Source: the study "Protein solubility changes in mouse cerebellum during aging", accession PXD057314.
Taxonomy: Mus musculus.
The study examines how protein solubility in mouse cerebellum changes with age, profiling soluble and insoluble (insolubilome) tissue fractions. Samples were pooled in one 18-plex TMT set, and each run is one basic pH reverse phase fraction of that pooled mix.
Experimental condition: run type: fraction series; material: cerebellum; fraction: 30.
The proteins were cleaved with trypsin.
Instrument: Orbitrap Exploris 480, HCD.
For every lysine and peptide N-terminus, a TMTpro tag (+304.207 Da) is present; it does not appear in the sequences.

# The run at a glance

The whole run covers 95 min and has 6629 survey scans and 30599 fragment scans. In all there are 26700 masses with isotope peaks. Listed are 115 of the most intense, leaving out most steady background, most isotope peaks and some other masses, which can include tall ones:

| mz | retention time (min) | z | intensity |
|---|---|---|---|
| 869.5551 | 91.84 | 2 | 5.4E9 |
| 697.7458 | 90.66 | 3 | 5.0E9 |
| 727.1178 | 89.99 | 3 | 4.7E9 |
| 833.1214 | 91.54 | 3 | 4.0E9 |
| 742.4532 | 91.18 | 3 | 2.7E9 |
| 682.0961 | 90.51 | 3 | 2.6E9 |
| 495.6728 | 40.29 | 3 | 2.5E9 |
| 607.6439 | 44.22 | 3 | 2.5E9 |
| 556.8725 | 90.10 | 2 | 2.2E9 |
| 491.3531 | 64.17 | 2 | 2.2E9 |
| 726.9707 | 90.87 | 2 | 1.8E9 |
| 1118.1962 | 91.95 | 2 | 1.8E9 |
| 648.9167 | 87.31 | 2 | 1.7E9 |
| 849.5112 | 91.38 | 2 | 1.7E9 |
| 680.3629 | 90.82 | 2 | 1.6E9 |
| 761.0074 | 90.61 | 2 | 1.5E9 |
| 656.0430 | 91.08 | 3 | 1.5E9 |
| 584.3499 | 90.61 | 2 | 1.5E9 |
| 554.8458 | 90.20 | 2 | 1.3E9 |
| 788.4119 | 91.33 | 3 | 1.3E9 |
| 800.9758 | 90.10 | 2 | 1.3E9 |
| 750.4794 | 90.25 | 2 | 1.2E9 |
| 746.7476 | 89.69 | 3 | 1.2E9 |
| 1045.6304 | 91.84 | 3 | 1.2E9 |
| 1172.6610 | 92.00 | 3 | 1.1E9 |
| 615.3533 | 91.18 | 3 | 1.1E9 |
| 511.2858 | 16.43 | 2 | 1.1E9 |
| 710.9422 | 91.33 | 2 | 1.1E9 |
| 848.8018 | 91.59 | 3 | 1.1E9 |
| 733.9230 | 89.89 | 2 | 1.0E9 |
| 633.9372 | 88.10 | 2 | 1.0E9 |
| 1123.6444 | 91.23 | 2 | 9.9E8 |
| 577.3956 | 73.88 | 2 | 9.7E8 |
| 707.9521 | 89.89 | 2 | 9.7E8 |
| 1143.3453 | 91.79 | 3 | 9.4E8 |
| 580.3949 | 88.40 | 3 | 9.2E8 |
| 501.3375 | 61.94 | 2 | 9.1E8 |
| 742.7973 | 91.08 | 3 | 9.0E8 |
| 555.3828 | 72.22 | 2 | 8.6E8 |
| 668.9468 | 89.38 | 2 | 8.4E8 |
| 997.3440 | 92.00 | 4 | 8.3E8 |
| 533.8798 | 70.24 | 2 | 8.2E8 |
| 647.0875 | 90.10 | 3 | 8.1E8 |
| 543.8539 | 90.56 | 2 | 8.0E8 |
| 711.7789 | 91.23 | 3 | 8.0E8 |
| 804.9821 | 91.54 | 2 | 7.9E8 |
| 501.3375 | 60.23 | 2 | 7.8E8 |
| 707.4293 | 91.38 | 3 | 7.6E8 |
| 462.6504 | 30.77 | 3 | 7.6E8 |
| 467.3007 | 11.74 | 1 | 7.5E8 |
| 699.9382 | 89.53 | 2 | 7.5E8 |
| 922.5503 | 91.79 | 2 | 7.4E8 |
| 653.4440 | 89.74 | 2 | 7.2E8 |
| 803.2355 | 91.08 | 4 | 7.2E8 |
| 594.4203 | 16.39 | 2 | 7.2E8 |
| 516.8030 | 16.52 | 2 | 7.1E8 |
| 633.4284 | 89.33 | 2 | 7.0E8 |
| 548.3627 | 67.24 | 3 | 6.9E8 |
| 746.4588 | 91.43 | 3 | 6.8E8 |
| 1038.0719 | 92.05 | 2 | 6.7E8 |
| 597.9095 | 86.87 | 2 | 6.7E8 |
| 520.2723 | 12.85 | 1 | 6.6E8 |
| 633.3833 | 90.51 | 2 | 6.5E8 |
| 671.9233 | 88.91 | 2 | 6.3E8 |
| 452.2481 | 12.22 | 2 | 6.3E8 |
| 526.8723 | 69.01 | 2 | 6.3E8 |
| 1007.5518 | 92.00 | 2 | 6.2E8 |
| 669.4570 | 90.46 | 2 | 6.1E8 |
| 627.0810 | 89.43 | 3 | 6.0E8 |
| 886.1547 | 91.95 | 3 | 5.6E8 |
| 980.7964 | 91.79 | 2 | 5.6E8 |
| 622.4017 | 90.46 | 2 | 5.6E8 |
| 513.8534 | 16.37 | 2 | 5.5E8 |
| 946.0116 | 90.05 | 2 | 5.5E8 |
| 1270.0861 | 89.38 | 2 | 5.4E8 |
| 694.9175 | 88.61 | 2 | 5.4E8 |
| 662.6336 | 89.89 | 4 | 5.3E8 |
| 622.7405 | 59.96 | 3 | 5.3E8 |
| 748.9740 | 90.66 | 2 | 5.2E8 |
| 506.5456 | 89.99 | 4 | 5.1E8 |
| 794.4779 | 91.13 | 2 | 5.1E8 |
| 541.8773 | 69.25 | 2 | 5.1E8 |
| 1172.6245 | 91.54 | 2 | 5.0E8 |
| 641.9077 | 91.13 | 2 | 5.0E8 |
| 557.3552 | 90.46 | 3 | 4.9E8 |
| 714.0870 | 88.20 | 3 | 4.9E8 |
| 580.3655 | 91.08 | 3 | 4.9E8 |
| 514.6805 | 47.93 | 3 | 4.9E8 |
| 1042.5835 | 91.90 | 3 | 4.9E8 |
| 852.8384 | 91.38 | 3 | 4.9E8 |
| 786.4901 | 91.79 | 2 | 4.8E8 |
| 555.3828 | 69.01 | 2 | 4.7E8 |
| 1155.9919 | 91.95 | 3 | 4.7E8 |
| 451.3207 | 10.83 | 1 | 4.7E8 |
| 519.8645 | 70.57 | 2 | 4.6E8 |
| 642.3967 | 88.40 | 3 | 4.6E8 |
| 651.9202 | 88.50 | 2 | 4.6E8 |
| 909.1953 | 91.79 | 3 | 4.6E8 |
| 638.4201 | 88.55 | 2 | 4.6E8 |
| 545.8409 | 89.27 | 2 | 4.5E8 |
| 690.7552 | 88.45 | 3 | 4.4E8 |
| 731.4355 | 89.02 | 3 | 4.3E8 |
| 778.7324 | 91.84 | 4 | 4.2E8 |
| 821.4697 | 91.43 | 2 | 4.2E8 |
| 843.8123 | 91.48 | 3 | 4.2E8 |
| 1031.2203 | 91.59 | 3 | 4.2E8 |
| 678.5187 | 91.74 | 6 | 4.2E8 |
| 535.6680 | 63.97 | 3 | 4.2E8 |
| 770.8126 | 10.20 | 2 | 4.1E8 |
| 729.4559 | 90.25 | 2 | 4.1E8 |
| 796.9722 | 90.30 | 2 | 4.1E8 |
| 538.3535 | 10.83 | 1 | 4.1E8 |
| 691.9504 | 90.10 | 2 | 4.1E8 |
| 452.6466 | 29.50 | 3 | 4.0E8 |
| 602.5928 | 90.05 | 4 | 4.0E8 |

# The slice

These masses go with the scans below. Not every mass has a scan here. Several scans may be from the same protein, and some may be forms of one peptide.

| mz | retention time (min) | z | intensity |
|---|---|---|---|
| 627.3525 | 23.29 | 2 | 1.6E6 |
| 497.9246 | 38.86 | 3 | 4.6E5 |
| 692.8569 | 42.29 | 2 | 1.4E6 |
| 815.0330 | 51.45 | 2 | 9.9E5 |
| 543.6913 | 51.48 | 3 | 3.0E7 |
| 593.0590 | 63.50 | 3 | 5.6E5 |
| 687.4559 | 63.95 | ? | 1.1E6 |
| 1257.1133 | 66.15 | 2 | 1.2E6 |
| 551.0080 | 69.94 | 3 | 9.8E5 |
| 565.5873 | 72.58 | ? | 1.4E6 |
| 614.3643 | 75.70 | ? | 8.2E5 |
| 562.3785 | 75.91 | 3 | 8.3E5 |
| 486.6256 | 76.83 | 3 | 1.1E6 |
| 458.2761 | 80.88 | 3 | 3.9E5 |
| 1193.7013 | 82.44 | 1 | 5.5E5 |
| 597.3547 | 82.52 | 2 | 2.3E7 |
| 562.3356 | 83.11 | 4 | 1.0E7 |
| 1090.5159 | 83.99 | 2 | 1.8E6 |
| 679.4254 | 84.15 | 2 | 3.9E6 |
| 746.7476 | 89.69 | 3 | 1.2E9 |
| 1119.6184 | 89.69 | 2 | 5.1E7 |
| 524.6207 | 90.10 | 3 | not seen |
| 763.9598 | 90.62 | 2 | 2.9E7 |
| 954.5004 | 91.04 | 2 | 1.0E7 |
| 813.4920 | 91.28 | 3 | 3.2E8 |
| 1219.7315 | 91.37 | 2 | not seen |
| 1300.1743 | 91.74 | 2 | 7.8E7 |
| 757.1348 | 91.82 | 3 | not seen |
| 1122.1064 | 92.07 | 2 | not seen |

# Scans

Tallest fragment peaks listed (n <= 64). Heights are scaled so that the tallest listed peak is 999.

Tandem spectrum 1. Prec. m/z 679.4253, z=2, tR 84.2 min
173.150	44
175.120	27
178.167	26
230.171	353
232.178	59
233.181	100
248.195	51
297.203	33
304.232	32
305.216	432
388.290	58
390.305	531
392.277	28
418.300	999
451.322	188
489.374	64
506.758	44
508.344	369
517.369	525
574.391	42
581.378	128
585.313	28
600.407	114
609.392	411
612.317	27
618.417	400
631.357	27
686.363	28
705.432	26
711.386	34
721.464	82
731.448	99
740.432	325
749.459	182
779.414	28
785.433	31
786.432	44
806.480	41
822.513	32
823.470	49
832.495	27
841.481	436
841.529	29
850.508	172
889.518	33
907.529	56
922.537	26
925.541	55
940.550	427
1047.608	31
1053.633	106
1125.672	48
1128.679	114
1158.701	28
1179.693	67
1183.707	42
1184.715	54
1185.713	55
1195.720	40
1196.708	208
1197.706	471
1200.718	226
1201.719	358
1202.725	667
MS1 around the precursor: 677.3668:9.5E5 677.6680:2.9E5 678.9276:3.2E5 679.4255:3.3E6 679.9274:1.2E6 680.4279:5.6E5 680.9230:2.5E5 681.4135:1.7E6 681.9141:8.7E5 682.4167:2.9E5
Proposed peptides:
1) IVTMTGK: 0.99
From: Erythrocyte membrane protein band 4.1 like 3 (Epb41l3, A0A5F8MPE1)
Fragment matches:
m/z 305.22: cleaved tag
m/z 390.31: a_1
m/z 418.30: b_1
m/z 451.32: y_1
m/z 489.37: a_2
m/z 508.34: y_2
m/z 517.37: b_2
m/z 600.41: b_3-H2O
m/z 609.39: y_3
m/z 618.42: b_3
m/z 721.46: a_4
m/z 731.45: b_4-H2O
m/z 740.43: y_4
m/z 749.46: b_4
m/z 822.51: a_5
m/z 823.47: y_5-H2O
m/z 832.50: b_5-H2O
m/z 841.48: y_5
m/z 850.51: b_5
m/z 889.52: b_6-H2O
m/z 907.53: b_6
m/z 922.54: y_6-H2O
m/z 940.55: y_6

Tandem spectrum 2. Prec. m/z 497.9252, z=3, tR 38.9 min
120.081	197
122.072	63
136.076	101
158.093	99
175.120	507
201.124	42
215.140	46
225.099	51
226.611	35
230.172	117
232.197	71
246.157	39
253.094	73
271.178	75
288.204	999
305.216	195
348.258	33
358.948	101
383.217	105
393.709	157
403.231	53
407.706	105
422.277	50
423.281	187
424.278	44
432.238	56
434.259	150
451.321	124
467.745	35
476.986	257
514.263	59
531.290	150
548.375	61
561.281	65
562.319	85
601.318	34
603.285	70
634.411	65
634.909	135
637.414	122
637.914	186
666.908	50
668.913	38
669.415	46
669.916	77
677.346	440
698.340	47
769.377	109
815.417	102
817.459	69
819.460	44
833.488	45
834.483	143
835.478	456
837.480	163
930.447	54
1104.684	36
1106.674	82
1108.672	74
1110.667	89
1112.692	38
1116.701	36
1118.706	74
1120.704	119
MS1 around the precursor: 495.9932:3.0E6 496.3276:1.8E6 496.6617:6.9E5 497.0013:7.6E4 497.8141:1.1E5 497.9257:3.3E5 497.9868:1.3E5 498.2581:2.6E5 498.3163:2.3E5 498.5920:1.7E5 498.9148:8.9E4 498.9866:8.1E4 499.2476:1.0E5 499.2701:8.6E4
Proposed peptides:
1) EQDHFQDLR: 0.99
From: Disks large homolog 5 (Dlg5, E9Q9R9)
Fragment matches:
m/z 120.08: immonium F
m/z 158.09: y_1-NH3
m/z 175.12: y_1
m/z 225.10: DH-CO internal
m/z 253.09: DH internal
m/z 271.18: y_2-NH3
m/z 288.20: y_2
m/z 305.22: cleaved tag
m/z 403.23: y_3
m/z 407.71: b_4++
m/z 434.26: b_1
m/z 514.26: y_4-NH3
m/z 531.29: y_4
m/z 562.32: b_2
m/z 677.35: b_3
m/z 815.42: y_6
m/z 930.45: y_7

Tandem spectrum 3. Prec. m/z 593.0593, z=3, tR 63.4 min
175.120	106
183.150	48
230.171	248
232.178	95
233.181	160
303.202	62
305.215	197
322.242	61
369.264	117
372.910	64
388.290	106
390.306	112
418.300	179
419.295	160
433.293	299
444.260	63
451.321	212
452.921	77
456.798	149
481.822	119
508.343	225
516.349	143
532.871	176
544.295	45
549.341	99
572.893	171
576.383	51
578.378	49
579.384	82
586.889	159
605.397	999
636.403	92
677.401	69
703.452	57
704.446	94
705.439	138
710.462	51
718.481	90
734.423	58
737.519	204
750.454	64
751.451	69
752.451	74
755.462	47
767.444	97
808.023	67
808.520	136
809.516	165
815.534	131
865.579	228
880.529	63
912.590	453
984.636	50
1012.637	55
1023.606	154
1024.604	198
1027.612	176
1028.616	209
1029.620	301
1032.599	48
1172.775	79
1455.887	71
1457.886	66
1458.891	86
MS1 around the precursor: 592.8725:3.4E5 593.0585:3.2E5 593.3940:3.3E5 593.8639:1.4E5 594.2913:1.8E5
Proposed peptides:
1) KQPPLPGK: 0.99
From: Complement decay-accelerating factor, GPI-anchored (Cd55, Q61475)
Fragment matches:
m/z 303.20: y_3++
m/z 305.22: cleaved tag
m/z 369.26: b_1++
m/z 433.29: b_2++
m/z 451.32: y_1
m/z 456.80: y_6++
m/z 481.82: b_3++
m/z 508.34: y_2
m/z 578.38: b_5-NH3++
m/z 586.89: b_5++
m/z 605.40: y_3
m/z 718.48: y_4
m/z 737.52: b_1
m/z 815.53: y_5
m/z 865.58: b_2
m/z 912.59: y_6
m/z 1172.78: b_5

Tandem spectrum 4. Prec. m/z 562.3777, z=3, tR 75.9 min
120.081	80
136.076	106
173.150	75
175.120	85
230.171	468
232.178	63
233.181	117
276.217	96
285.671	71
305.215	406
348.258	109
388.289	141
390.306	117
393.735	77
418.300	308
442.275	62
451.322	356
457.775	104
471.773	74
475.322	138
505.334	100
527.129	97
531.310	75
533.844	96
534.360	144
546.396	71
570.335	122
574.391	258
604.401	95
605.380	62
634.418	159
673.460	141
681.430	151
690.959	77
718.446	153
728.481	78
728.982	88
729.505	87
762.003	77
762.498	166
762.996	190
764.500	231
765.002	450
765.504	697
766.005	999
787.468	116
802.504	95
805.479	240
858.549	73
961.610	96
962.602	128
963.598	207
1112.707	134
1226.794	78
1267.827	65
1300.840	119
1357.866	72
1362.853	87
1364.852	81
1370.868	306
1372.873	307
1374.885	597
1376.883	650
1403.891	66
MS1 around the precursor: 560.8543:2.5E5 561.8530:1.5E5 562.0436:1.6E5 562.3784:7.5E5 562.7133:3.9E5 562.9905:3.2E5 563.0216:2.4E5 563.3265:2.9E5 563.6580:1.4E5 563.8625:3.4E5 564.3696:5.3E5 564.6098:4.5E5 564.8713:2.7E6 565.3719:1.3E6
Proposed peptides:
1) LGVVEKK: 0.90
From: Dihydroxyacetone phosphate acyltransferase (Gnpat, P98192)
Fragment matches:
m/z 305.22: cleaved tag
m/z 390.31: a_1
m/z 418.30: b_1
m/z 451.32: y_1
m/z 475.32: b_2
m/z 546.40: a_3
m/z 574.39: b_3
m/z 634.42: y_6++
m/z 673.46: b_4
m/z 802.50: b_5
m/z 1267.83: y_6

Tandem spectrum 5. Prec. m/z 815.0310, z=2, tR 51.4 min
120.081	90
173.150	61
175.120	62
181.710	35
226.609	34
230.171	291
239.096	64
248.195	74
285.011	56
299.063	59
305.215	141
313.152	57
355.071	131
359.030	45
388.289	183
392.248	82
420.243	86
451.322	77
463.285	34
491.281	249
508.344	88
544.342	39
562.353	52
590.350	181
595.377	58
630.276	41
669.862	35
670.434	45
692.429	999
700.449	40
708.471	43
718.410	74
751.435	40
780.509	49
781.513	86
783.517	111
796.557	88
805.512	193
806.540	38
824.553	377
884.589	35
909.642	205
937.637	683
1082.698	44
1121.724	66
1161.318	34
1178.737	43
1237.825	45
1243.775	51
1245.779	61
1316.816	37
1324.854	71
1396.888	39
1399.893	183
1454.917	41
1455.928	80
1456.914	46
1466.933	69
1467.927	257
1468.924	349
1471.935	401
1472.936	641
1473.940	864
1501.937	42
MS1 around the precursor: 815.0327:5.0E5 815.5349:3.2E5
Proposed peptides:
1) SKLPSGK: 0.99
From: Cytoplasmic dynein 1 light intermediate chain 2 (Dync1li2, Q6PDL0)
Fragment matches:
m/z 305.22: cleaved tag
m/z 392.25: b_1
m/z 451.32: y_1
m/z 508.34: y_2
m/z 595.38: y_3
m/z 692.43: y_4
m/z 796.56: a_2
m/z 805.51: y_5
m/z 806.54: b_2-H2O
m/z 824.55: b_2
m/z 909.64: a_3
m/z 937.64: b_3
m/z 1121.72: b_5
m/z 1178.74: b_6
m/z 1237.83: y_6

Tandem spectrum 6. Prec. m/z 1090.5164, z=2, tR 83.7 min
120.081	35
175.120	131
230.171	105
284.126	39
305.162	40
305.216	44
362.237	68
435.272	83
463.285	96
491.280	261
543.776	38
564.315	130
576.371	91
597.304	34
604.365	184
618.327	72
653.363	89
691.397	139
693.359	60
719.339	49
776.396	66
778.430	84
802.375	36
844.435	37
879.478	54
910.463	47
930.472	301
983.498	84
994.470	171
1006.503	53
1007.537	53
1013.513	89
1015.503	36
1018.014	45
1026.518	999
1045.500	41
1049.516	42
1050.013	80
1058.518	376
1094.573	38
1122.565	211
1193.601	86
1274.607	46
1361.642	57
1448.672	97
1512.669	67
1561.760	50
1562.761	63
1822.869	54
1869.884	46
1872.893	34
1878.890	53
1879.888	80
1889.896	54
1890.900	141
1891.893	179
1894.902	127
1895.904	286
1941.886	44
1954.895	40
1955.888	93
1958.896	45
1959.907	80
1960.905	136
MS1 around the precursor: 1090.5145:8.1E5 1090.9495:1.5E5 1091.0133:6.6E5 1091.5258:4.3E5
Proposed peptides:
1) GEISSTQDAM(+15.99)M(+15.99)EEIFR: 0.99
From: Bleomycin hydrolase (Blmh, Q8R016)
Fragment matches:
m/z 120.08: immonium F
m/z 175.12: y_1
m/z 305.16: y_2-NH3
m/z 305.22: cleaved tag
m/z 362.24: b_1
m/z 435.27: y_3
m/z 463.29: a_2
m/z 491.28: b_2
m/z 564.32: y_4
m/z 576.37: a_3
m/z 604.37: b_3
m/z 691.40: b_4
m/z 693.36: y_5
m/z 776.40: y_6-CH4SO
m/z 778.43: b_5
m/z 879.48: b_6
m/z 994.47: y_8-CH4SO
m/z 1007.54: b_7
m/z 1058.52: precursor-CH4SO++
m/z 1094.57: a_8
m/z 1122.57: b_8
m/z 1193.60: b_9
m/z 1512.67: y_13-CH4SO

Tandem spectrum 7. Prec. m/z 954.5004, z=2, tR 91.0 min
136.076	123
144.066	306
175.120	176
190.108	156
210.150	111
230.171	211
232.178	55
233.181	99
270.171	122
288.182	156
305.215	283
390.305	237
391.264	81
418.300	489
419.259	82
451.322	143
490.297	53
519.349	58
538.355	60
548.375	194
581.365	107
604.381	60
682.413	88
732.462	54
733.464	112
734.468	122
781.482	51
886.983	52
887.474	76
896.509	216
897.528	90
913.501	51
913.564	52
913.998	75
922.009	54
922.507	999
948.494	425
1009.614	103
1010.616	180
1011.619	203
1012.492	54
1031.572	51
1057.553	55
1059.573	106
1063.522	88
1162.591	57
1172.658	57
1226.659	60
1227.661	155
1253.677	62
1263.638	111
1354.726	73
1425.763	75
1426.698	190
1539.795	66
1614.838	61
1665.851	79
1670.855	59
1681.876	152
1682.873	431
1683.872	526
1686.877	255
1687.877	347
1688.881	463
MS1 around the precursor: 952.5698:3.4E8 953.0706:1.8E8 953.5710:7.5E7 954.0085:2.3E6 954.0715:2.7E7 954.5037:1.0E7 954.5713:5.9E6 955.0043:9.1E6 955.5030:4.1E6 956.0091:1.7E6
Proposed peptides:
1) LYTVDYLSNM(+15.99)VGGR: 0.99
From: Bleomycin hydrolase (Blmh, Q8R016)
Fragment matches:
m/z 136.08: immonium Y
m/z 175.12: y_1
m/z 305.22: cleaved tag
m/z 390.31: a_1
m/z 418.30: b_1
m/z 581.37: b_2
m/z 682.41: b_3
m/z 781.48: b_4
m/z 896.51: b_5
m/z 922.51: precursor-CH4SO++
m/z 948.49: y_9-CH4SO
m/z 1012.49: y_9
m/z 1031.57: a_6
m/z 1059.57: b_6
m/z 1063.52: y_10-CH4SO
m/z 1162.59: y_11-CH4SO
m/z 1172.66: b_7
m/z 1263.64: y_12-CH4SO
m/z 1426.70: y_13-CH4SO

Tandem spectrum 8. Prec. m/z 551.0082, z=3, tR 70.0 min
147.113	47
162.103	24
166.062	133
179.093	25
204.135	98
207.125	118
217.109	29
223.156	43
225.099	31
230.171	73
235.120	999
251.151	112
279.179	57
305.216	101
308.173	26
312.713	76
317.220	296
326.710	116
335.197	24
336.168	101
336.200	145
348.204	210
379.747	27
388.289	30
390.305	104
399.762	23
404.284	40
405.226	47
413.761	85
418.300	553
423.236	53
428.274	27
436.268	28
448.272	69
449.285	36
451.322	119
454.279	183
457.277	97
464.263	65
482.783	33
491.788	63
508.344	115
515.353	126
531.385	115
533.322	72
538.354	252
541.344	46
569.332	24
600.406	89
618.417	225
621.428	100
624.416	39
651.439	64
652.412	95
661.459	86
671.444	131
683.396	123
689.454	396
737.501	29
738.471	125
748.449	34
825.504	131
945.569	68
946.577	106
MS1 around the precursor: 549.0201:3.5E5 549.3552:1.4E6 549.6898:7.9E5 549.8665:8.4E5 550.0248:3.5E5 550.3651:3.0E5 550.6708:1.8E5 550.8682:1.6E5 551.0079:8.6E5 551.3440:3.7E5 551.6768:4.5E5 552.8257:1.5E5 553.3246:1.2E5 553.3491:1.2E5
Proposed peptides:
1) LISAHSSLSK: 0.99
From: E3 ubiquitin-protein ligase MYCBP2 (Mycbp2, Q7TPH6)
Fragment matches:
m/z 225.10: HS internal
m/z 305.22: cleaved tag
m/z 317.22: y_3-H2O++
m/z 390.31: a_1
m/z 413.76: b_5++
m/z 418.30: b_1
m/z 448.27: b_6-H2O++
m/z 451.32: y_1
m/z 457.28: b_6++
m/z 491.79: b_7-H2O++
m/z 531.39: b_2
m/z 538.35: y_2
m/z 600.41: b_3-H2O
m/z 618.42: b_3
m/z 651.44: y_3
m/z 661.46: a_4
m/z 671.44: b_4-H2O
m/z 689.45: b_4
m/z 738.47: y_4
m/z 825.50: y_5

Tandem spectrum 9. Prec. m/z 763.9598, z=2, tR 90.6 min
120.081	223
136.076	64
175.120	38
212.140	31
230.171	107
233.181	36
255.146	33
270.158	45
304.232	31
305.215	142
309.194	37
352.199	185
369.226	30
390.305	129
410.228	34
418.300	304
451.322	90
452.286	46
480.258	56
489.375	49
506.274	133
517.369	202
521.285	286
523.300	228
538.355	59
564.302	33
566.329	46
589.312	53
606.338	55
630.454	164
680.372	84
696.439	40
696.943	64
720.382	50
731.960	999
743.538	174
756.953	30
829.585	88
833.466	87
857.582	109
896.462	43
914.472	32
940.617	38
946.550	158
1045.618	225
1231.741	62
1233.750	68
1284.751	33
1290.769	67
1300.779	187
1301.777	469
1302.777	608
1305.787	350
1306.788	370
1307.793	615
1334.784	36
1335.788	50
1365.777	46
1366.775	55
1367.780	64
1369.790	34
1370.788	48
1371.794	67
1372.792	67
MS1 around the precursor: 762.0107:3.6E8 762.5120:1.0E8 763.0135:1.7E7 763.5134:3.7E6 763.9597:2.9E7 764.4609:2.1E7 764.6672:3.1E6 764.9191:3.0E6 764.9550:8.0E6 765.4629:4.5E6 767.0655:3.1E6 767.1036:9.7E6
Proposed peptides:
1) LVLLNM(+15.99)PGPPR: 0.99
From: Solute carrier family 12 member 5 (Slc12a5, Q91V14) (or a close relative)
Fragment matches:
m/z 175.12: y_1
m/z 255.15: y_2-NH3
m/z 305.22: cleaved tag
m/z 352.20: y_3-NH3
m/z 369.23: y_3
m/z 390.31: a_1
m/z 418.30: b_1
m/z 489.38: a_2
m/z 506.27: y_5-NH3
m/z 517.37: b_2
m/z 523.30: y_5
m/z 606.34: y_6-CH4SO
m/z 630.45: b_3
m/z 720.38: y_7-CH4SO
m/z 731.96: precursor-CH4SO++
m/z 743.54: b_4
m/z 829.59: a_5
m/z 833.47: y_8-CH4SO
m/z 857.58: b_5
m/z 940.62: b_6-CH4SO
m/z 946.55: y_9-CH4SO
m/z 1045.62: y_10-CH4SO
m/z 1334.78: b_10-H2O
m/z 1335.79: b_10-H2O isotope

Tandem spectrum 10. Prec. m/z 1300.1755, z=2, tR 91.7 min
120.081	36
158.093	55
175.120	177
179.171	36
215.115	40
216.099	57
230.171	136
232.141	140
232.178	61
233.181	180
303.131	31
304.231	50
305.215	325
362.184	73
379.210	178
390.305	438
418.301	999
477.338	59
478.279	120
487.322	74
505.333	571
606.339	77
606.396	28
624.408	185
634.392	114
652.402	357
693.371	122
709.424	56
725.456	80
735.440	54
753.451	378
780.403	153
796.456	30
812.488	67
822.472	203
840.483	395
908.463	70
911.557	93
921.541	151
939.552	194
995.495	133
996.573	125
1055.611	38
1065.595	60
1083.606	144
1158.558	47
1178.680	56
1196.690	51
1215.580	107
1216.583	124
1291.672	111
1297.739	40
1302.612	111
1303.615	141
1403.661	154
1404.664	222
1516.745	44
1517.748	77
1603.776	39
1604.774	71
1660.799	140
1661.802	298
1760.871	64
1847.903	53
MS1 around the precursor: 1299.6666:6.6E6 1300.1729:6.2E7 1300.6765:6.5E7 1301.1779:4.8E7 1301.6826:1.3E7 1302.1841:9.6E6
Proposed peptides:
1) LSFTSVGSITSGYSQSSQVFGR: 0.99
From: Neurofilament light polypeptide (Nefl, P08551)
Fragment matches:
m/z 120.08: immonium F
m/z 158.09: y_1-NH3
m/z 175.12: y_1
m/z 215.12: y_2-NH3
m/z 216.10: SQ internal
m/z 232.14: y_2
m/z 303.13: SQS internal
m/z 305.22: cleaved tag
m/z 362.18: y_3-NH3
m/z 379.21: y_3
m/z 390.31: a_1
m/z 418.30: b_1
m/z 477.34: a_2
m/z 478.28: y_4
m/z 487.32: b_2-H2O
m/z 505.33: b_2
m/z 606.34: y_5
m/z 624.41: a_3
m/z 634.39: b_3-H2O
m/z 652.40: b_3
m/z 693.37: y_6
m/z 725.46: a_4
m/z 735.44: b_4-H2O
m/z 753.45: b_4
m/z 780.40: y_7
m/z 812.49: a_5
m/z 822.47: b_5-H2O
m/z 840.48: b_5
m/z 908.46: y_8
m/z 911.56: a_6
m/z 921.54: b_6-H2O
m/z 939.55: b_6
m/z 995.50: y_9
m/z 996.57: b_7
m/z 1055.61: a_8
m/z 1065.60: b_8-H2O
m/z 1083.61: b_8
m/z 1158.56: y_10
m/z 1178.68: b_9-H2O
m/z 1196.69: b_9
m/z 1215.58: y_11
m/z 1216.58: y_11 isotope
m/z 1291.67: precursor-NH3++
m/z 1297.74: b_10
m/z 1302.61: y_12
m/z 1303.62: y_12 isotope
m/z 1403.66: y_13
m/z 1404.66: y_13 isotope
m/z 1516.75: y_14
m/z 1517.75: y_14 isotope
m/z 1603.78: y_15
m/z 1604.77: y_15 isotope
m/z 1660.80: y_16

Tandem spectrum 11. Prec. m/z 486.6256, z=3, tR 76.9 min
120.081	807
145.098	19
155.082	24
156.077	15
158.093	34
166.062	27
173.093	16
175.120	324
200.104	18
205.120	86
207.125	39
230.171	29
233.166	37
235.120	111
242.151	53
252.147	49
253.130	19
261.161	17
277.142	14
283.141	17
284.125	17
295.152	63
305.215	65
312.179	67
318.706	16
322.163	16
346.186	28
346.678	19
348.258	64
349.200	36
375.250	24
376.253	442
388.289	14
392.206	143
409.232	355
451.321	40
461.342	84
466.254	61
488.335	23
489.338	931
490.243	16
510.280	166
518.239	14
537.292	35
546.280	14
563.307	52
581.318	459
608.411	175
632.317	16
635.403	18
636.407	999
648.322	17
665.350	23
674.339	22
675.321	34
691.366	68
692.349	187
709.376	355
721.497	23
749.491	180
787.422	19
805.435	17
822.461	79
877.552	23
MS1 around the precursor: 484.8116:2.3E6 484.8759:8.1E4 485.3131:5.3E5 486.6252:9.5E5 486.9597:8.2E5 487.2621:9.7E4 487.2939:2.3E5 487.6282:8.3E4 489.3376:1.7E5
Proposed peptides:
1) ALFLQATPHR: 0.99
From: Meteorin (Metrn, Q8C1Q4)
Fragment matches:
m/z 120.08: immonium F
m/z 145.10: AT-CO internal
m/z 155.08: AT-H2O internal
m/z 158.09: y_1-NH3
m/z 173.09: AT internal
m/z 175.12: y_1
m/z 200.10: QA internal
m/z 205.12: y_3++
m/z 207.13: PH-CO internal
m/z 233.17: LF-CO internal
m/z 235.12: PH internal
m/z 242.15: LQ internal
m/z 261.16: LF internal
m/z 295.15: y_2-NH3
m/z 305.22: cleaved tag
m/z 312.18: y_2
m/z 346.19: y_6-H2O++
m/z 346.68: y_6-NH3++
m/z 348.26: a_1
m/z 376.25: b_1
m/z 392.21: y_3-NH3
m/z 409.23: y_3
m/z 461.34: a_2
m/z 489.34: b_2
m/z 510.28: y_4
m/z 563.31: y_5-H2O
m/z 581.32: y_5
m/z 608.41: a_3
m/z 636.41: b_3
m/z 691.37: y_6-H2O
m/z 692.35: y_6-NH3
m/z 709.38: y_6
m/z 721.50: a_4
m/z 749.49: b_4
m/z 805.44: y_7-NH3
m/z 822.46: y_7
m/z 877.55: b_5

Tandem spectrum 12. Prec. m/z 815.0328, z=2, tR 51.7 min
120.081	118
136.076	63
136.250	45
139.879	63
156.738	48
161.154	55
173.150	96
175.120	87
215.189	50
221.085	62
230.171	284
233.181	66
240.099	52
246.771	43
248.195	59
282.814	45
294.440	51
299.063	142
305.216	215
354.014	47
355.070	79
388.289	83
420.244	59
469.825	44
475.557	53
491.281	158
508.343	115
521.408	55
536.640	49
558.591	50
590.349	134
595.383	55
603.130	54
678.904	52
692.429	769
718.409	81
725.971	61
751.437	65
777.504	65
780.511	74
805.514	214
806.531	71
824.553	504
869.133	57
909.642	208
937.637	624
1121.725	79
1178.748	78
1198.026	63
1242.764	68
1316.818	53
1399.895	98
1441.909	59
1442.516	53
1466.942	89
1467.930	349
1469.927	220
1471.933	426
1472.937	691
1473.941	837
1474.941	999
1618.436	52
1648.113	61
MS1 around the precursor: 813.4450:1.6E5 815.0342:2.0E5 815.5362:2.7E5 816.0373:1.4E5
The same precursor as scan 5 and at about the same time. Recurring here: scan 5's b_2, b_3, b_5, b_6, y_2, y_3, y_4 and y_5.
Proposed peptides:
1) SKLPSGK: 0.95
From: Cytoplasmic dynein 1 light intermediate chain 2 (Dync1li2, Q6PDL0)
Fragment matches:
m/z 305.22: cleaved tag
m/z 508.34: y_2
m/z 595.38: y_3
m/z 692.43: y_4
m/z 805.51: y_5
m/z 824.55: b_2
m/z 909.64: a_3
m/z 937.64: b_3
m/z 1121.73: b_5
m/z 1178.75: b_6

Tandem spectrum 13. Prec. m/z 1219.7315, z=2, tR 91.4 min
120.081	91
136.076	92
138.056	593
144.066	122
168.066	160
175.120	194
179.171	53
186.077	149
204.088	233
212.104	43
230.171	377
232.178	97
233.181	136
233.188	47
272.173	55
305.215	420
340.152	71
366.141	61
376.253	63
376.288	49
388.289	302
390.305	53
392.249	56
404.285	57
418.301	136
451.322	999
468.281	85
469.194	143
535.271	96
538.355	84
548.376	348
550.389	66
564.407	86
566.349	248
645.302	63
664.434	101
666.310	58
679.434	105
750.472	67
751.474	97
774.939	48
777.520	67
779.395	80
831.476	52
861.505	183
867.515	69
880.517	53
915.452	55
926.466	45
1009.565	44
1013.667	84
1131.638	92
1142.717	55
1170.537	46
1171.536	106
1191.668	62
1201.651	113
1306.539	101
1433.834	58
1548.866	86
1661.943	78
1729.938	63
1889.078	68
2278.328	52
Proposed peptides:
1) YLKEYQDLLNVK: 0.99
From: Neurofilament light polypeptide (Nefl, P08551)
Fragment matches:
m/z 136.08: immonium Y
m/z 305.22: cleaved tag
m/z 451.32: y_1
m/z 468.28: b_1
m/z 550.39: y_2
m/z 664.43: y_3
m/z 774.94: b_7++
m/z 777.52: y_4
m/z 831.48: b_8++
m/z 1013.67: b_3
m/z 1142.72: b_4
m/z 1433.83: b_6
m/z 1548.87: b_7
m/z 1661.94: b_8
m/z 1889.08: b_10

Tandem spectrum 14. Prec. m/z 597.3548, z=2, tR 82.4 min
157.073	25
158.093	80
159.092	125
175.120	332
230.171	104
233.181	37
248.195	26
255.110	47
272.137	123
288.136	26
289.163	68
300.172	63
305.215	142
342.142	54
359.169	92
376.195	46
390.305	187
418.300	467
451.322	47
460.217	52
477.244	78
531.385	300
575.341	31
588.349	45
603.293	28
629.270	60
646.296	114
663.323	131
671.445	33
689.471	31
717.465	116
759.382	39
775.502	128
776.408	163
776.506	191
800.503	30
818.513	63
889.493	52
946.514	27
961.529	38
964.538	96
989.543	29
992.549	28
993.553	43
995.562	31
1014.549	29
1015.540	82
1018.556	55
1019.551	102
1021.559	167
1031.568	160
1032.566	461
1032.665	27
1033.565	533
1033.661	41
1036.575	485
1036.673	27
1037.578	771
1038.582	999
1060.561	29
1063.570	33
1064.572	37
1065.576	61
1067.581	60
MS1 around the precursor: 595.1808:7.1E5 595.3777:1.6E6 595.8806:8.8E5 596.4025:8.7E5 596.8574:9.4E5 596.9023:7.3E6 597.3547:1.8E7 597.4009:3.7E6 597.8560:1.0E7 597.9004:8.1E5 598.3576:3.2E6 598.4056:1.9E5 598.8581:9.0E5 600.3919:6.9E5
Proposed peptides:
1) LIWTSNR: 0.99
From: WD repeat-containing protein 7 (Wdr7, Q920I9)
Fragment matches:
m/z 158.09: y_1-NH3
m/z 159.09: immonium W
m/z 175.12: y_1
m/z 272.14: y_2-NH3
m/z 289.16: y_2
m/z 305.22: cleaved tag
m/z 359.17: y_3-NH3
m/z 376.20: y_3
m/z 390.31: a_1
m/z 418.30: b_1
m/z 460.22: y_4-NH3
m/z 477.24: y_4
m/z 531.39: b_2
m/z 588.35: precursor-H2O++
m/z 646.30: y_5-NH3
m/z 663.32: y_5
m/z 689.47: a_3
m/z 717.47: b_3
m/z 759.38: y_6-NH3
m/z 776.41: y_6
m/z 800.50: b_4-H2O
m/z 818.51: b_4

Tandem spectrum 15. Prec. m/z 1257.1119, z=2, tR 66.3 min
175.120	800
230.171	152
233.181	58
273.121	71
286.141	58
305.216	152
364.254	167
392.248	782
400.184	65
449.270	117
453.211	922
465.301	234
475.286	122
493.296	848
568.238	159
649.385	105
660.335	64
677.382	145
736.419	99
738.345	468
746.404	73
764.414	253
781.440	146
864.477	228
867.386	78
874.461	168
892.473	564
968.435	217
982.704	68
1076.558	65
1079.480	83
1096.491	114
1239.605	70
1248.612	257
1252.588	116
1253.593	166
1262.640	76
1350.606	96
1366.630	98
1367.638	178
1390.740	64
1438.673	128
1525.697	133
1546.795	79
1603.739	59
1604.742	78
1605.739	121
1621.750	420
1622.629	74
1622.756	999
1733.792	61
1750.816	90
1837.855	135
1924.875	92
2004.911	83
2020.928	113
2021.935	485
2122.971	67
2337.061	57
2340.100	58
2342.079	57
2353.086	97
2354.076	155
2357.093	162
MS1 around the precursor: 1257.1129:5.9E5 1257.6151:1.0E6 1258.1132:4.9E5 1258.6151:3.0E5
Proposed peptides:
1) STPSSQPSANGVQTEGLDYDR: 0.99
From: Protein enabled homolog (Enah, Q03173)
Fragment matches:
m/z 175.12: y_1
m/z 273.12: y_2-NH3
m/z 286.14: TPS internal
m/z 305.22: cleaved tag
m/z 364.25: a_1
m/z 392.25: b_1
m/z 400.18: PSSQ internal
m/z 453.21: y_3
m/z 465.30: a_2
m/z 475.29: b_2-H2O
m/z 493.30: b_2
m/z 568.24: y_4
m/z 649.39: a_4
m/z 677.38: b_4
m/z 736.42: a_5
m/z 738.35: y_6
m/z 746.40: b_5-H2O
m/z 764.41: b_5
m/z 864.48: a_6
m/z 867.39: y_7
m/z 874.46: b_6-H2O
m/z 892.47: b_6
m/z 968.44: y_8
m/z 1076.56: b_8
m/z 1096.49: y_9
m/z 1252.59: y_11
m/z 1253.59: y_11 isotope
m/z 1366.63: y_12
m/z 1603.74: y_15-H2O
m/z 1604.74: y_15-H2O isotope
m/z 1605.74: y_15-H2O 2nd isotope
m/z 1621.75: y_15
m/z 2020.93: y_19

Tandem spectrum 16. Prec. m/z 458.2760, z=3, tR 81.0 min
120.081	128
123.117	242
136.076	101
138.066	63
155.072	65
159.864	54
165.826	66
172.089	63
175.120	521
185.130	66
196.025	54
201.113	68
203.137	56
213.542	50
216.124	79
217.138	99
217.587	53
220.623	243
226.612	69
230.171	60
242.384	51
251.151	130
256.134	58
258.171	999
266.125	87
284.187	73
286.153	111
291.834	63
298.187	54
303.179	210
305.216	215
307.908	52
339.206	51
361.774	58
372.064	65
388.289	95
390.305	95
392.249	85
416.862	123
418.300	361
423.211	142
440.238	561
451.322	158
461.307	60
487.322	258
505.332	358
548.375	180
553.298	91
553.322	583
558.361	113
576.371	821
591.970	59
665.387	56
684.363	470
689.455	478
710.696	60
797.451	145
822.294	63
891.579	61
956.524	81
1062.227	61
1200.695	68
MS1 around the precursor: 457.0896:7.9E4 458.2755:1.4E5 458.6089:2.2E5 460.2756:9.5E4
Proposed peptides:
1) ISALMLHQR: 0.99
From: Zinc finger protein 667 (Znf667, Q2TL60)
Fragment matches:
m/z 175.12: y_1
m/z 185.13: AL internal
m/z 220.62: y_3++
m/z 251.15: LH internal
m/z 266.13: HQ internal
m/z 286.15: y_2-NH3
m/z 303.18: y_2
m/z 305.22: cleaved tag
m/z 390.31: a_1
m/z 418.30: b_1
m/z 423.21: y_3-NH3
m/z 440.24: y_3
m/z 487.32: b_2-H2O
m/z 505.33: b_2
m/z 548.38: a_3
m/z 553.32: y_4
m/z 558.36: b_3-H2O
m/z 576.37: b_3
m/z 684.36: y_5
m/z 689.46: b_4
m/z 797.45: y_6

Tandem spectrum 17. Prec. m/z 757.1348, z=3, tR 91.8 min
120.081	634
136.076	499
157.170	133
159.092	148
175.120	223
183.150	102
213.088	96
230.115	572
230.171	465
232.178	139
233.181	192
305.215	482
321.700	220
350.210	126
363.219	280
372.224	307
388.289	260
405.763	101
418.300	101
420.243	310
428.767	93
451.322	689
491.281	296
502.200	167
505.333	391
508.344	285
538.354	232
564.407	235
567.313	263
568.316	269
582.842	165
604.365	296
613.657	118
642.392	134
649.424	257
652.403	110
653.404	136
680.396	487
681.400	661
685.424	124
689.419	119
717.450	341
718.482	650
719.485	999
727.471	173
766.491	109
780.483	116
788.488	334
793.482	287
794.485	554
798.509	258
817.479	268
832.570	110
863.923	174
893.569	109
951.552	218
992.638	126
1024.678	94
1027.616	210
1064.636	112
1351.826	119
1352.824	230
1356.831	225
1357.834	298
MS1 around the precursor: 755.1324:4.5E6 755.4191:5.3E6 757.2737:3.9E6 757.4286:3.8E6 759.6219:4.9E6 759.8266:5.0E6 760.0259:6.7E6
Proposed peptides:
1) VTPSQPLHIVLESLK: 0.99
From: Dual specificity protein phosphatase 10 (Dusp10, Q9ESS0)
Fragment matches:
m/z 305.22: cleaved tag
m/z 451.32: y_1
m/z 505.33: b_2
m/z 564.41: y_2
m/z 582.84: b_8++
m/z 689.42: b_4
m/z 780.48: y_4
m/z 817.48: b_5
m/z 893.57: y_5
m/z 992.64: y_6
m/z 1027.62: b_7

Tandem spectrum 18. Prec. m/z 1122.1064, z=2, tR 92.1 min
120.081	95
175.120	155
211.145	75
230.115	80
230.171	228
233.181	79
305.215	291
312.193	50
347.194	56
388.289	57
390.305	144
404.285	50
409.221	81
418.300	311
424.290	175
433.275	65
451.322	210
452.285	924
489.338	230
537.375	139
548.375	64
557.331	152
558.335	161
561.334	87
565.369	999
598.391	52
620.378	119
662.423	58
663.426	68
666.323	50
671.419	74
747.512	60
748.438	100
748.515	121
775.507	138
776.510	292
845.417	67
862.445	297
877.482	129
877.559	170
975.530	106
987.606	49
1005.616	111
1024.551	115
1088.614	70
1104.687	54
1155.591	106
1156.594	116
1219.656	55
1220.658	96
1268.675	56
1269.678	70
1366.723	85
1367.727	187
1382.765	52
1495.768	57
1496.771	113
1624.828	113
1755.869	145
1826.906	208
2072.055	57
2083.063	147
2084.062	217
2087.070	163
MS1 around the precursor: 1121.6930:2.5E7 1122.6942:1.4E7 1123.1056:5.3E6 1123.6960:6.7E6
Proposed peptides:
1) LAMQEFMILPVGAESFR: 0.99
From: Gamma-enolase (Eno2, P17183)
Fragment matches:
m/z 120.08: immonium F
m/z 175.12: y_1
m/z 305.22: cleaved tag
m/z 390.31: a_1
m/z 409.22: y_3
m/z 418.30: b_1
m/z 489.34: b_2
m/z 620.38: b_3
m/z 666.32: y_6
m/z 748.44: b_4
m/z 845.42: y_8-NH3
m/z 862.45: y_8
m/z 877.48: b_5
m/z 975.53: y_9
m/z 1024.55: b_6
m/z 1088.61: y_10
m/z 1155.59: b_7
m/z 1156.59: b_7 isotope
m/z 1219.66: y_11
m/z 1268.68: b_8
m/z 1269.68: b_8 isotope
m/z 1366.72: y_12
m/z 1495.77: y_13

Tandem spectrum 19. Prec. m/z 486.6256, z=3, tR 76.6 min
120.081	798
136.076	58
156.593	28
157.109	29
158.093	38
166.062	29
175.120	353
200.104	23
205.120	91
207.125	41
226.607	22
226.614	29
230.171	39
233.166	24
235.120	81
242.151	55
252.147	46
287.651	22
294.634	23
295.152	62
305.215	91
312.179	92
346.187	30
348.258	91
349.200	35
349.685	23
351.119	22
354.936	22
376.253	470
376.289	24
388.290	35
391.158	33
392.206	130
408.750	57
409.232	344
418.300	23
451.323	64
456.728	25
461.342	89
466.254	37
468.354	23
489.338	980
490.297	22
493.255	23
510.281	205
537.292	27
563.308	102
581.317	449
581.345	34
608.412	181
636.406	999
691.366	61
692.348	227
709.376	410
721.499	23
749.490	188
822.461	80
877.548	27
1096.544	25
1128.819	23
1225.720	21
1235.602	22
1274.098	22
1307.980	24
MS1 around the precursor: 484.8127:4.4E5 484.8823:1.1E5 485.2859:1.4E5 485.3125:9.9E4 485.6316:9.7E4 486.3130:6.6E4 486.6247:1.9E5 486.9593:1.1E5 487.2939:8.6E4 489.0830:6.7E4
Same precursor as scan 11 and at about the same time. Recurring here: that scan's y_1, y_2, y_3, y_3++, y_4, y_5, y_6 and y_7.
Proposed peptides:
1) ALFLQATPHR: 0.99
From: Meteorin (Metrn, Q8C1Q4)
Fragment matches:
m/z 120.08: immonium F
m/z 156.59: y_2++
m/z 157.11: y_1-H2O
m/z 158.09: y_1-NH3
m/z 175.12: y_1
m/z 200.10: QA internal
m/z 205.12: y_3++
m/z 207.13: PH-CO internal
m/z 235.12: PH internal
m/z 242.15: LQ internal
m/z 295.15: y_2-NH3
m/z 305.22: cleaved tag
m/z 312.18: y_2
m/z 346.19: y_6-H2O++
m/z 348.26: a_1
m/z 376.25: b_1
m/z 392.21: y_3-NH3
m/z 409.23: y_3
m/z 461.34: a_2
m/z 489.34: b_2
m/z 493.26: y_4-NH3
m/z 510.28: y_4
m/z 563.31: y_5-H2O
m/z 581.32: y_5
m/z 608.41: a_3
m/z 636.41: b_3
m/z 691.37: y_6-H2O
m/z 692.35: y_6-NH3
m/z 709.38: y_6
m/z 721.50: a_4
m/z 749.49: b_4
m/z 822.46: y_7
m/z 877.55: b_5

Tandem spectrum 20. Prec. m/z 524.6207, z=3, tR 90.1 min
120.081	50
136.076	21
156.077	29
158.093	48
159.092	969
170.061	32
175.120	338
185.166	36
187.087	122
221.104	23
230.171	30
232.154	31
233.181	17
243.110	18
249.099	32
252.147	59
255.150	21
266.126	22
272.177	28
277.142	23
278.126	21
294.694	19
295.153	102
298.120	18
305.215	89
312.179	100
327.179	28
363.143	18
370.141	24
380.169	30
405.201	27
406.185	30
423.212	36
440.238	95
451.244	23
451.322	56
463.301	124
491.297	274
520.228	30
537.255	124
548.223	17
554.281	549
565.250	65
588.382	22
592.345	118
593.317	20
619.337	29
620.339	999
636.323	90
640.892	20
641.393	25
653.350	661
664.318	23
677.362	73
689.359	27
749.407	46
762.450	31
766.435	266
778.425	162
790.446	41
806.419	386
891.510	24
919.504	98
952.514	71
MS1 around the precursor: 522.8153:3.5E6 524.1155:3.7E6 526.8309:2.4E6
Proposed peptides:
1) WEWLVNQHR: 0.99
From: Splicing factor 3B subunit 5 (Sf3b5, Q923D4)
Fragment matches:
m/z 158.09: y_1-NH3
m/z 159.09: immonium W
m/z 175.12: y_1
m/z 243.11: NQ internal
m/z 266.13: QH internal
m/z 295.15: y_2-NH3
m/z 305.22: cleaved tag
m/z 312.18: y_2
m/z 327.18: y_5++
m/z 380.17: NQH internal
m/z 423.21: y_3-NH3
m/z 440.24: y_3
m/z 463.30: a_1
m/z 491.30: b_1
m/z 537.26: y_4-NH3
m/z 554.28: y_4
m/z 592.35: a_2
m/z 620.34: b_2
m/z 636.32: y_5-NH3
m/z 653.35: y_5
m/z 749.41: y_6-NH3
m/z 766.44: y_6
m/z 778.43: a_3
m/z 806.42: b_3
m/z 891.51: a_4
m/z 919.50: b_4
m/z 952.51: y_7

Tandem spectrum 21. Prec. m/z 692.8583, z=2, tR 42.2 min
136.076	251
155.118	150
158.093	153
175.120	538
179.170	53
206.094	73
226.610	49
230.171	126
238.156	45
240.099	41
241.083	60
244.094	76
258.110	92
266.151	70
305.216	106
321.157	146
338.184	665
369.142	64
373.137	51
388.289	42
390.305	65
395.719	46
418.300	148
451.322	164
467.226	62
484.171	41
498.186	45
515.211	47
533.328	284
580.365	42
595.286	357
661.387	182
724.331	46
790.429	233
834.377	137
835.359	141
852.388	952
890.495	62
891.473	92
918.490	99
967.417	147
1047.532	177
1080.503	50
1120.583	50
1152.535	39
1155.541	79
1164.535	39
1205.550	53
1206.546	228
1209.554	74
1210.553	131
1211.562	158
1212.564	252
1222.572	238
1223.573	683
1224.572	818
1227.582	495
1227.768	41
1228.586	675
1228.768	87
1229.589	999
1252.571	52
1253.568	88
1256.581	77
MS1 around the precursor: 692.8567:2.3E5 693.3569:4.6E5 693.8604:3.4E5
Proposed peptides:
1) LDQEQEYR: 0.99
From: Afadin (Afdn, Q9QZQ1)
Fragment matches:
m/z 136.08: immonium Y
m/z 158.09: y_1-NH3
m/z 175.12: y_1
m/z 240.10: QE-H2O internal
m/z 244.09: DQ internal
m/z 258.11: QE internal
m/z 305.22: cleaved tag
m/z 321.16: y_2-NH3
m/z 338.18: y_2
m/z 373.14: DQE internal
m/z 390.31: a_1
m/z 418.30: b_1
m/z 467.23: y_3
m/z 515.21: QEQE internal
m/z 533.33: b_2
m/z 595.29: y_4
m/z 661.39: b_3
m/z 724.33: y_5
m/z 790.43: b_4
m/z 834.38: y_6-H2O
m/z 835.36: y_6-NH3
m/z 852.39: y_6
m/z 890.50: a_5
m/z 918.49: b_5
m/z 967.42: y_7
m/z 1047.53: b_6

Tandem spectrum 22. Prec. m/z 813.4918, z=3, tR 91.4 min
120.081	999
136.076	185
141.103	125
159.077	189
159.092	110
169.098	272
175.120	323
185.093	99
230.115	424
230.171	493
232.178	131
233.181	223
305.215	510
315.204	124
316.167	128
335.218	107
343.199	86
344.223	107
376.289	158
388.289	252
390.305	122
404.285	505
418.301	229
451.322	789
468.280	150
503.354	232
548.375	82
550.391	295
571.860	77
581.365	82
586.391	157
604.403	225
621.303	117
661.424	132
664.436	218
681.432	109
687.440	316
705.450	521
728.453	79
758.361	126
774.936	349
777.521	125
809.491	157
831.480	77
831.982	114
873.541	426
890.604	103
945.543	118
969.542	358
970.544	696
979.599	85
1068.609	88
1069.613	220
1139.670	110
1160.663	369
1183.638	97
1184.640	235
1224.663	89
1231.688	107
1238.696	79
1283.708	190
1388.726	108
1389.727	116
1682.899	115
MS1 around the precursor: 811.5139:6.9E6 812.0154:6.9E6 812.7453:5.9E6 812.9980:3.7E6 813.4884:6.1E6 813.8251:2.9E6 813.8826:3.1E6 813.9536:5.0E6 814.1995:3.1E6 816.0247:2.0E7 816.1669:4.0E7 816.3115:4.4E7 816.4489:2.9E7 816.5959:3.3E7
Same neutral mass as scan 13, in a different charge state and at about the same time. The peaks in common include scan 13's b_1, b_7++, b_8++, y_1, y_2, y_3 and y_4.
Proposed peptides:
1) YLKEYQDLLNVK: 0.99
From: Neurofilament light polypeptide (Nefl, P08551)
Fragment matches:
m/z 136.08: immonium Y
m/z 305.22: cleaved tag
m/z 451.32: y_1
m/z 468.28: b_1
m/z 550.39: y_2
m/z 571.86: b_4++
m/z 581.37: b_2
m/z 664.44: y_3
m/z 774.94: b_7++
m/z 777.52: y_4
m/z 831.48: b_8++
m/z 831.98: b_8++ isotope
m/z 890.60: y_5

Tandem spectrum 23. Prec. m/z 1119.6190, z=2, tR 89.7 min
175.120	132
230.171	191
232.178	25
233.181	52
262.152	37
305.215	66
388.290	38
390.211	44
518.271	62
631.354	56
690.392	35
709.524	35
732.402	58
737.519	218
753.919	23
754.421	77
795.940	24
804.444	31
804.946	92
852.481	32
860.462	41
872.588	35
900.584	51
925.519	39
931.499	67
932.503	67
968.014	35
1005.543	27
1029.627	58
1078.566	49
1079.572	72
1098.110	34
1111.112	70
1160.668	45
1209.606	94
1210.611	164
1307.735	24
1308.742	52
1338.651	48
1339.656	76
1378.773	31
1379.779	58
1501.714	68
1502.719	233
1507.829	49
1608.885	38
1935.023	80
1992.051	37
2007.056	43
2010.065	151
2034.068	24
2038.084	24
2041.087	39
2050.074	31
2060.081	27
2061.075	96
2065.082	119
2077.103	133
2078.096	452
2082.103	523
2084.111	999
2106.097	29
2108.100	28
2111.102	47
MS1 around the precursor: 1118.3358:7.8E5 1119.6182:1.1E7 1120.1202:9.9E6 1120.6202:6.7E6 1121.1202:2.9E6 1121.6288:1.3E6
Proposed peptides:
1) KYEMFAQTLQQSR: 0.99
From: Transitional endoplasmic reticulum ATPase (Vcp, Q01853)
Fragment matches:
m/z 175.12: y_1
m/z 262.15: y_2
m/z 305.22: cleaved tag
m/z 390.21: y_3
m/z 518.27: y_4
m/z 631.35: y_5
m/z 709.52: a_1
m/z 732.40: y_6
m/z 737.52: b_1
m/z 753.92: b_7++
m/z 804.44: b_8++
m/z 852.48: b_9-NH3++
m/z 860.46: y_7
m/z 872.59: a_2
m/z 900.58: b_2
m/z 931.50: y_8
m/z 932.50: y_8 isotope
m/z 1029.63: b_3
m/z 1078.57: y_9
m/z 1111.11: precursor-NH3++
m/z 1160.67: b_4
m/z 1209.61: y_10
m/z 1307.74: b_5
m/z 1338.65: y_11
m/z 1339.66: y_11 isotope
m/z 1378.77: b_6
m/z 1501.71: y_12

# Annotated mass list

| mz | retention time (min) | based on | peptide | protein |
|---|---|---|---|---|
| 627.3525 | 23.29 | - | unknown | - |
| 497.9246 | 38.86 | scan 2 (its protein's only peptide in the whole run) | EQDHFQDLR | Dlg5 (rests on one peptide) |
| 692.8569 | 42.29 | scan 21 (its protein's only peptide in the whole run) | LDQEQEYR | Afdn (rests on one peptide) |
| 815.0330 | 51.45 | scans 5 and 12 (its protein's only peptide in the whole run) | SKLPSGK | Dync1li2 (rests on one peptide) |
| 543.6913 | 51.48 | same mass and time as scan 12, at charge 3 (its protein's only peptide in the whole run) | SKLPSGK | Dync1li2 (rests on one peptide) |
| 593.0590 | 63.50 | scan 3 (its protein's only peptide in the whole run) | KQPPLPGK | Cd55 (rests on one peptide) |
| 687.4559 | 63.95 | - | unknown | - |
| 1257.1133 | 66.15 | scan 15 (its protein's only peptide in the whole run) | STPSSQPSANGVQTEGLDYDR | Enah (rests on one peptide) |
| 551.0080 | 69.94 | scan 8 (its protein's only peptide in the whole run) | LISAHSSLSK | Mycbp2 (rests on one peptide) |
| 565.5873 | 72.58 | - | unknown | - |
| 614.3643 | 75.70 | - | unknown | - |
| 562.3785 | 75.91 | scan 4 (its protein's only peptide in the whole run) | LGVVEKK | Gnpat (rests on one peptide) |
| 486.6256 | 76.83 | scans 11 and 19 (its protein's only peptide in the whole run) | ALFLQATPHR | Metrn (rests on one peptide) |
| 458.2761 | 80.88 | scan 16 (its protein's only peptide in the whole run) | ISALMLHQR | Znf667 (rests on one peptide) |
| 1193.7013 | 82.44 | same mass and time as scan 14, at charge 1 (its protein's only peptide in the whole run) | LIWTSNR | Wdr7 (rests on one peptide) |
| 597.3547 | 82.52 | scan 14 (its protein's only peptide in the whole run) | LIWTSNR | Wdr7 (rests on one peptide) |
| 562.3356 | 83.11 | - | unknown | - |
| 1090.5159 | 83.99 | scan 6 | GEISSTQDAM(+15.99)M(+15.99)EEIFR | Blmh |
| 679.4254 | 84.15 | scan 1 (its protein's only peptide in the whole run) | IVTMTGK | Epb41l3 (rests on one peptide) |
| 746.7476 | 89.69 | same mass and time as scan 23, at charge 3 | KYEMFAQTLQQSR | Vcp |
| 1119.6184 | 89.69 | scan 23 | KYEMFAQTLQQSR | Vcp |
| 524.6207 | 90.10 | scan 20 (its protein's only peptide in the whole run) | WEWLVNQHR | Sf3b5 (rests on one peptide) |
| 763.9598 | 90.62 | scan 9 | LVLLNM(+15.99)PGPPR | Slc12a5 (or a close relative) |
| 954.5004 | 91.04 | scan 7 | LYTVDYLSNM(+15.99)VGGR | Blmh |
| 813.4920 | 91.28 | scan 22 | YLKEYQDLLNVK | Nefl |
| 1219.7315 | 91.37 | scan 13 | YLKEYQDLLNVK | Nefl |
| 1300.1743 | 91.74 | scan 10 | LSFTSVGSITSGYSQSSQVFGR | Nefl |
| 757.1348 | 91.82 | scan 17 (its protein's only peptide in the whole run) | VTPSQPLHIVLESLK | Dusp10 (rests on one peptide) |
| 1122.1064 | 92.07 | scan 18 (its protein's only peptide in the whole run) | LAMQEFMILPVGAESFR | Eno2 (rests on one peptide) |

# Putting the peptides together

- Scans 6 and 7: 2 peptides of Bleomycin hydrolase (Blmh, Q8R016). These scans cover residues 203-218 and 283-296 of its 455 residues.
- Scans 10, 13 and 22: 2 peptides of Neurofilament light polypeptide (Nefl, P08551). These scans cover residues 369-380 and 401-422 of its 543 residues.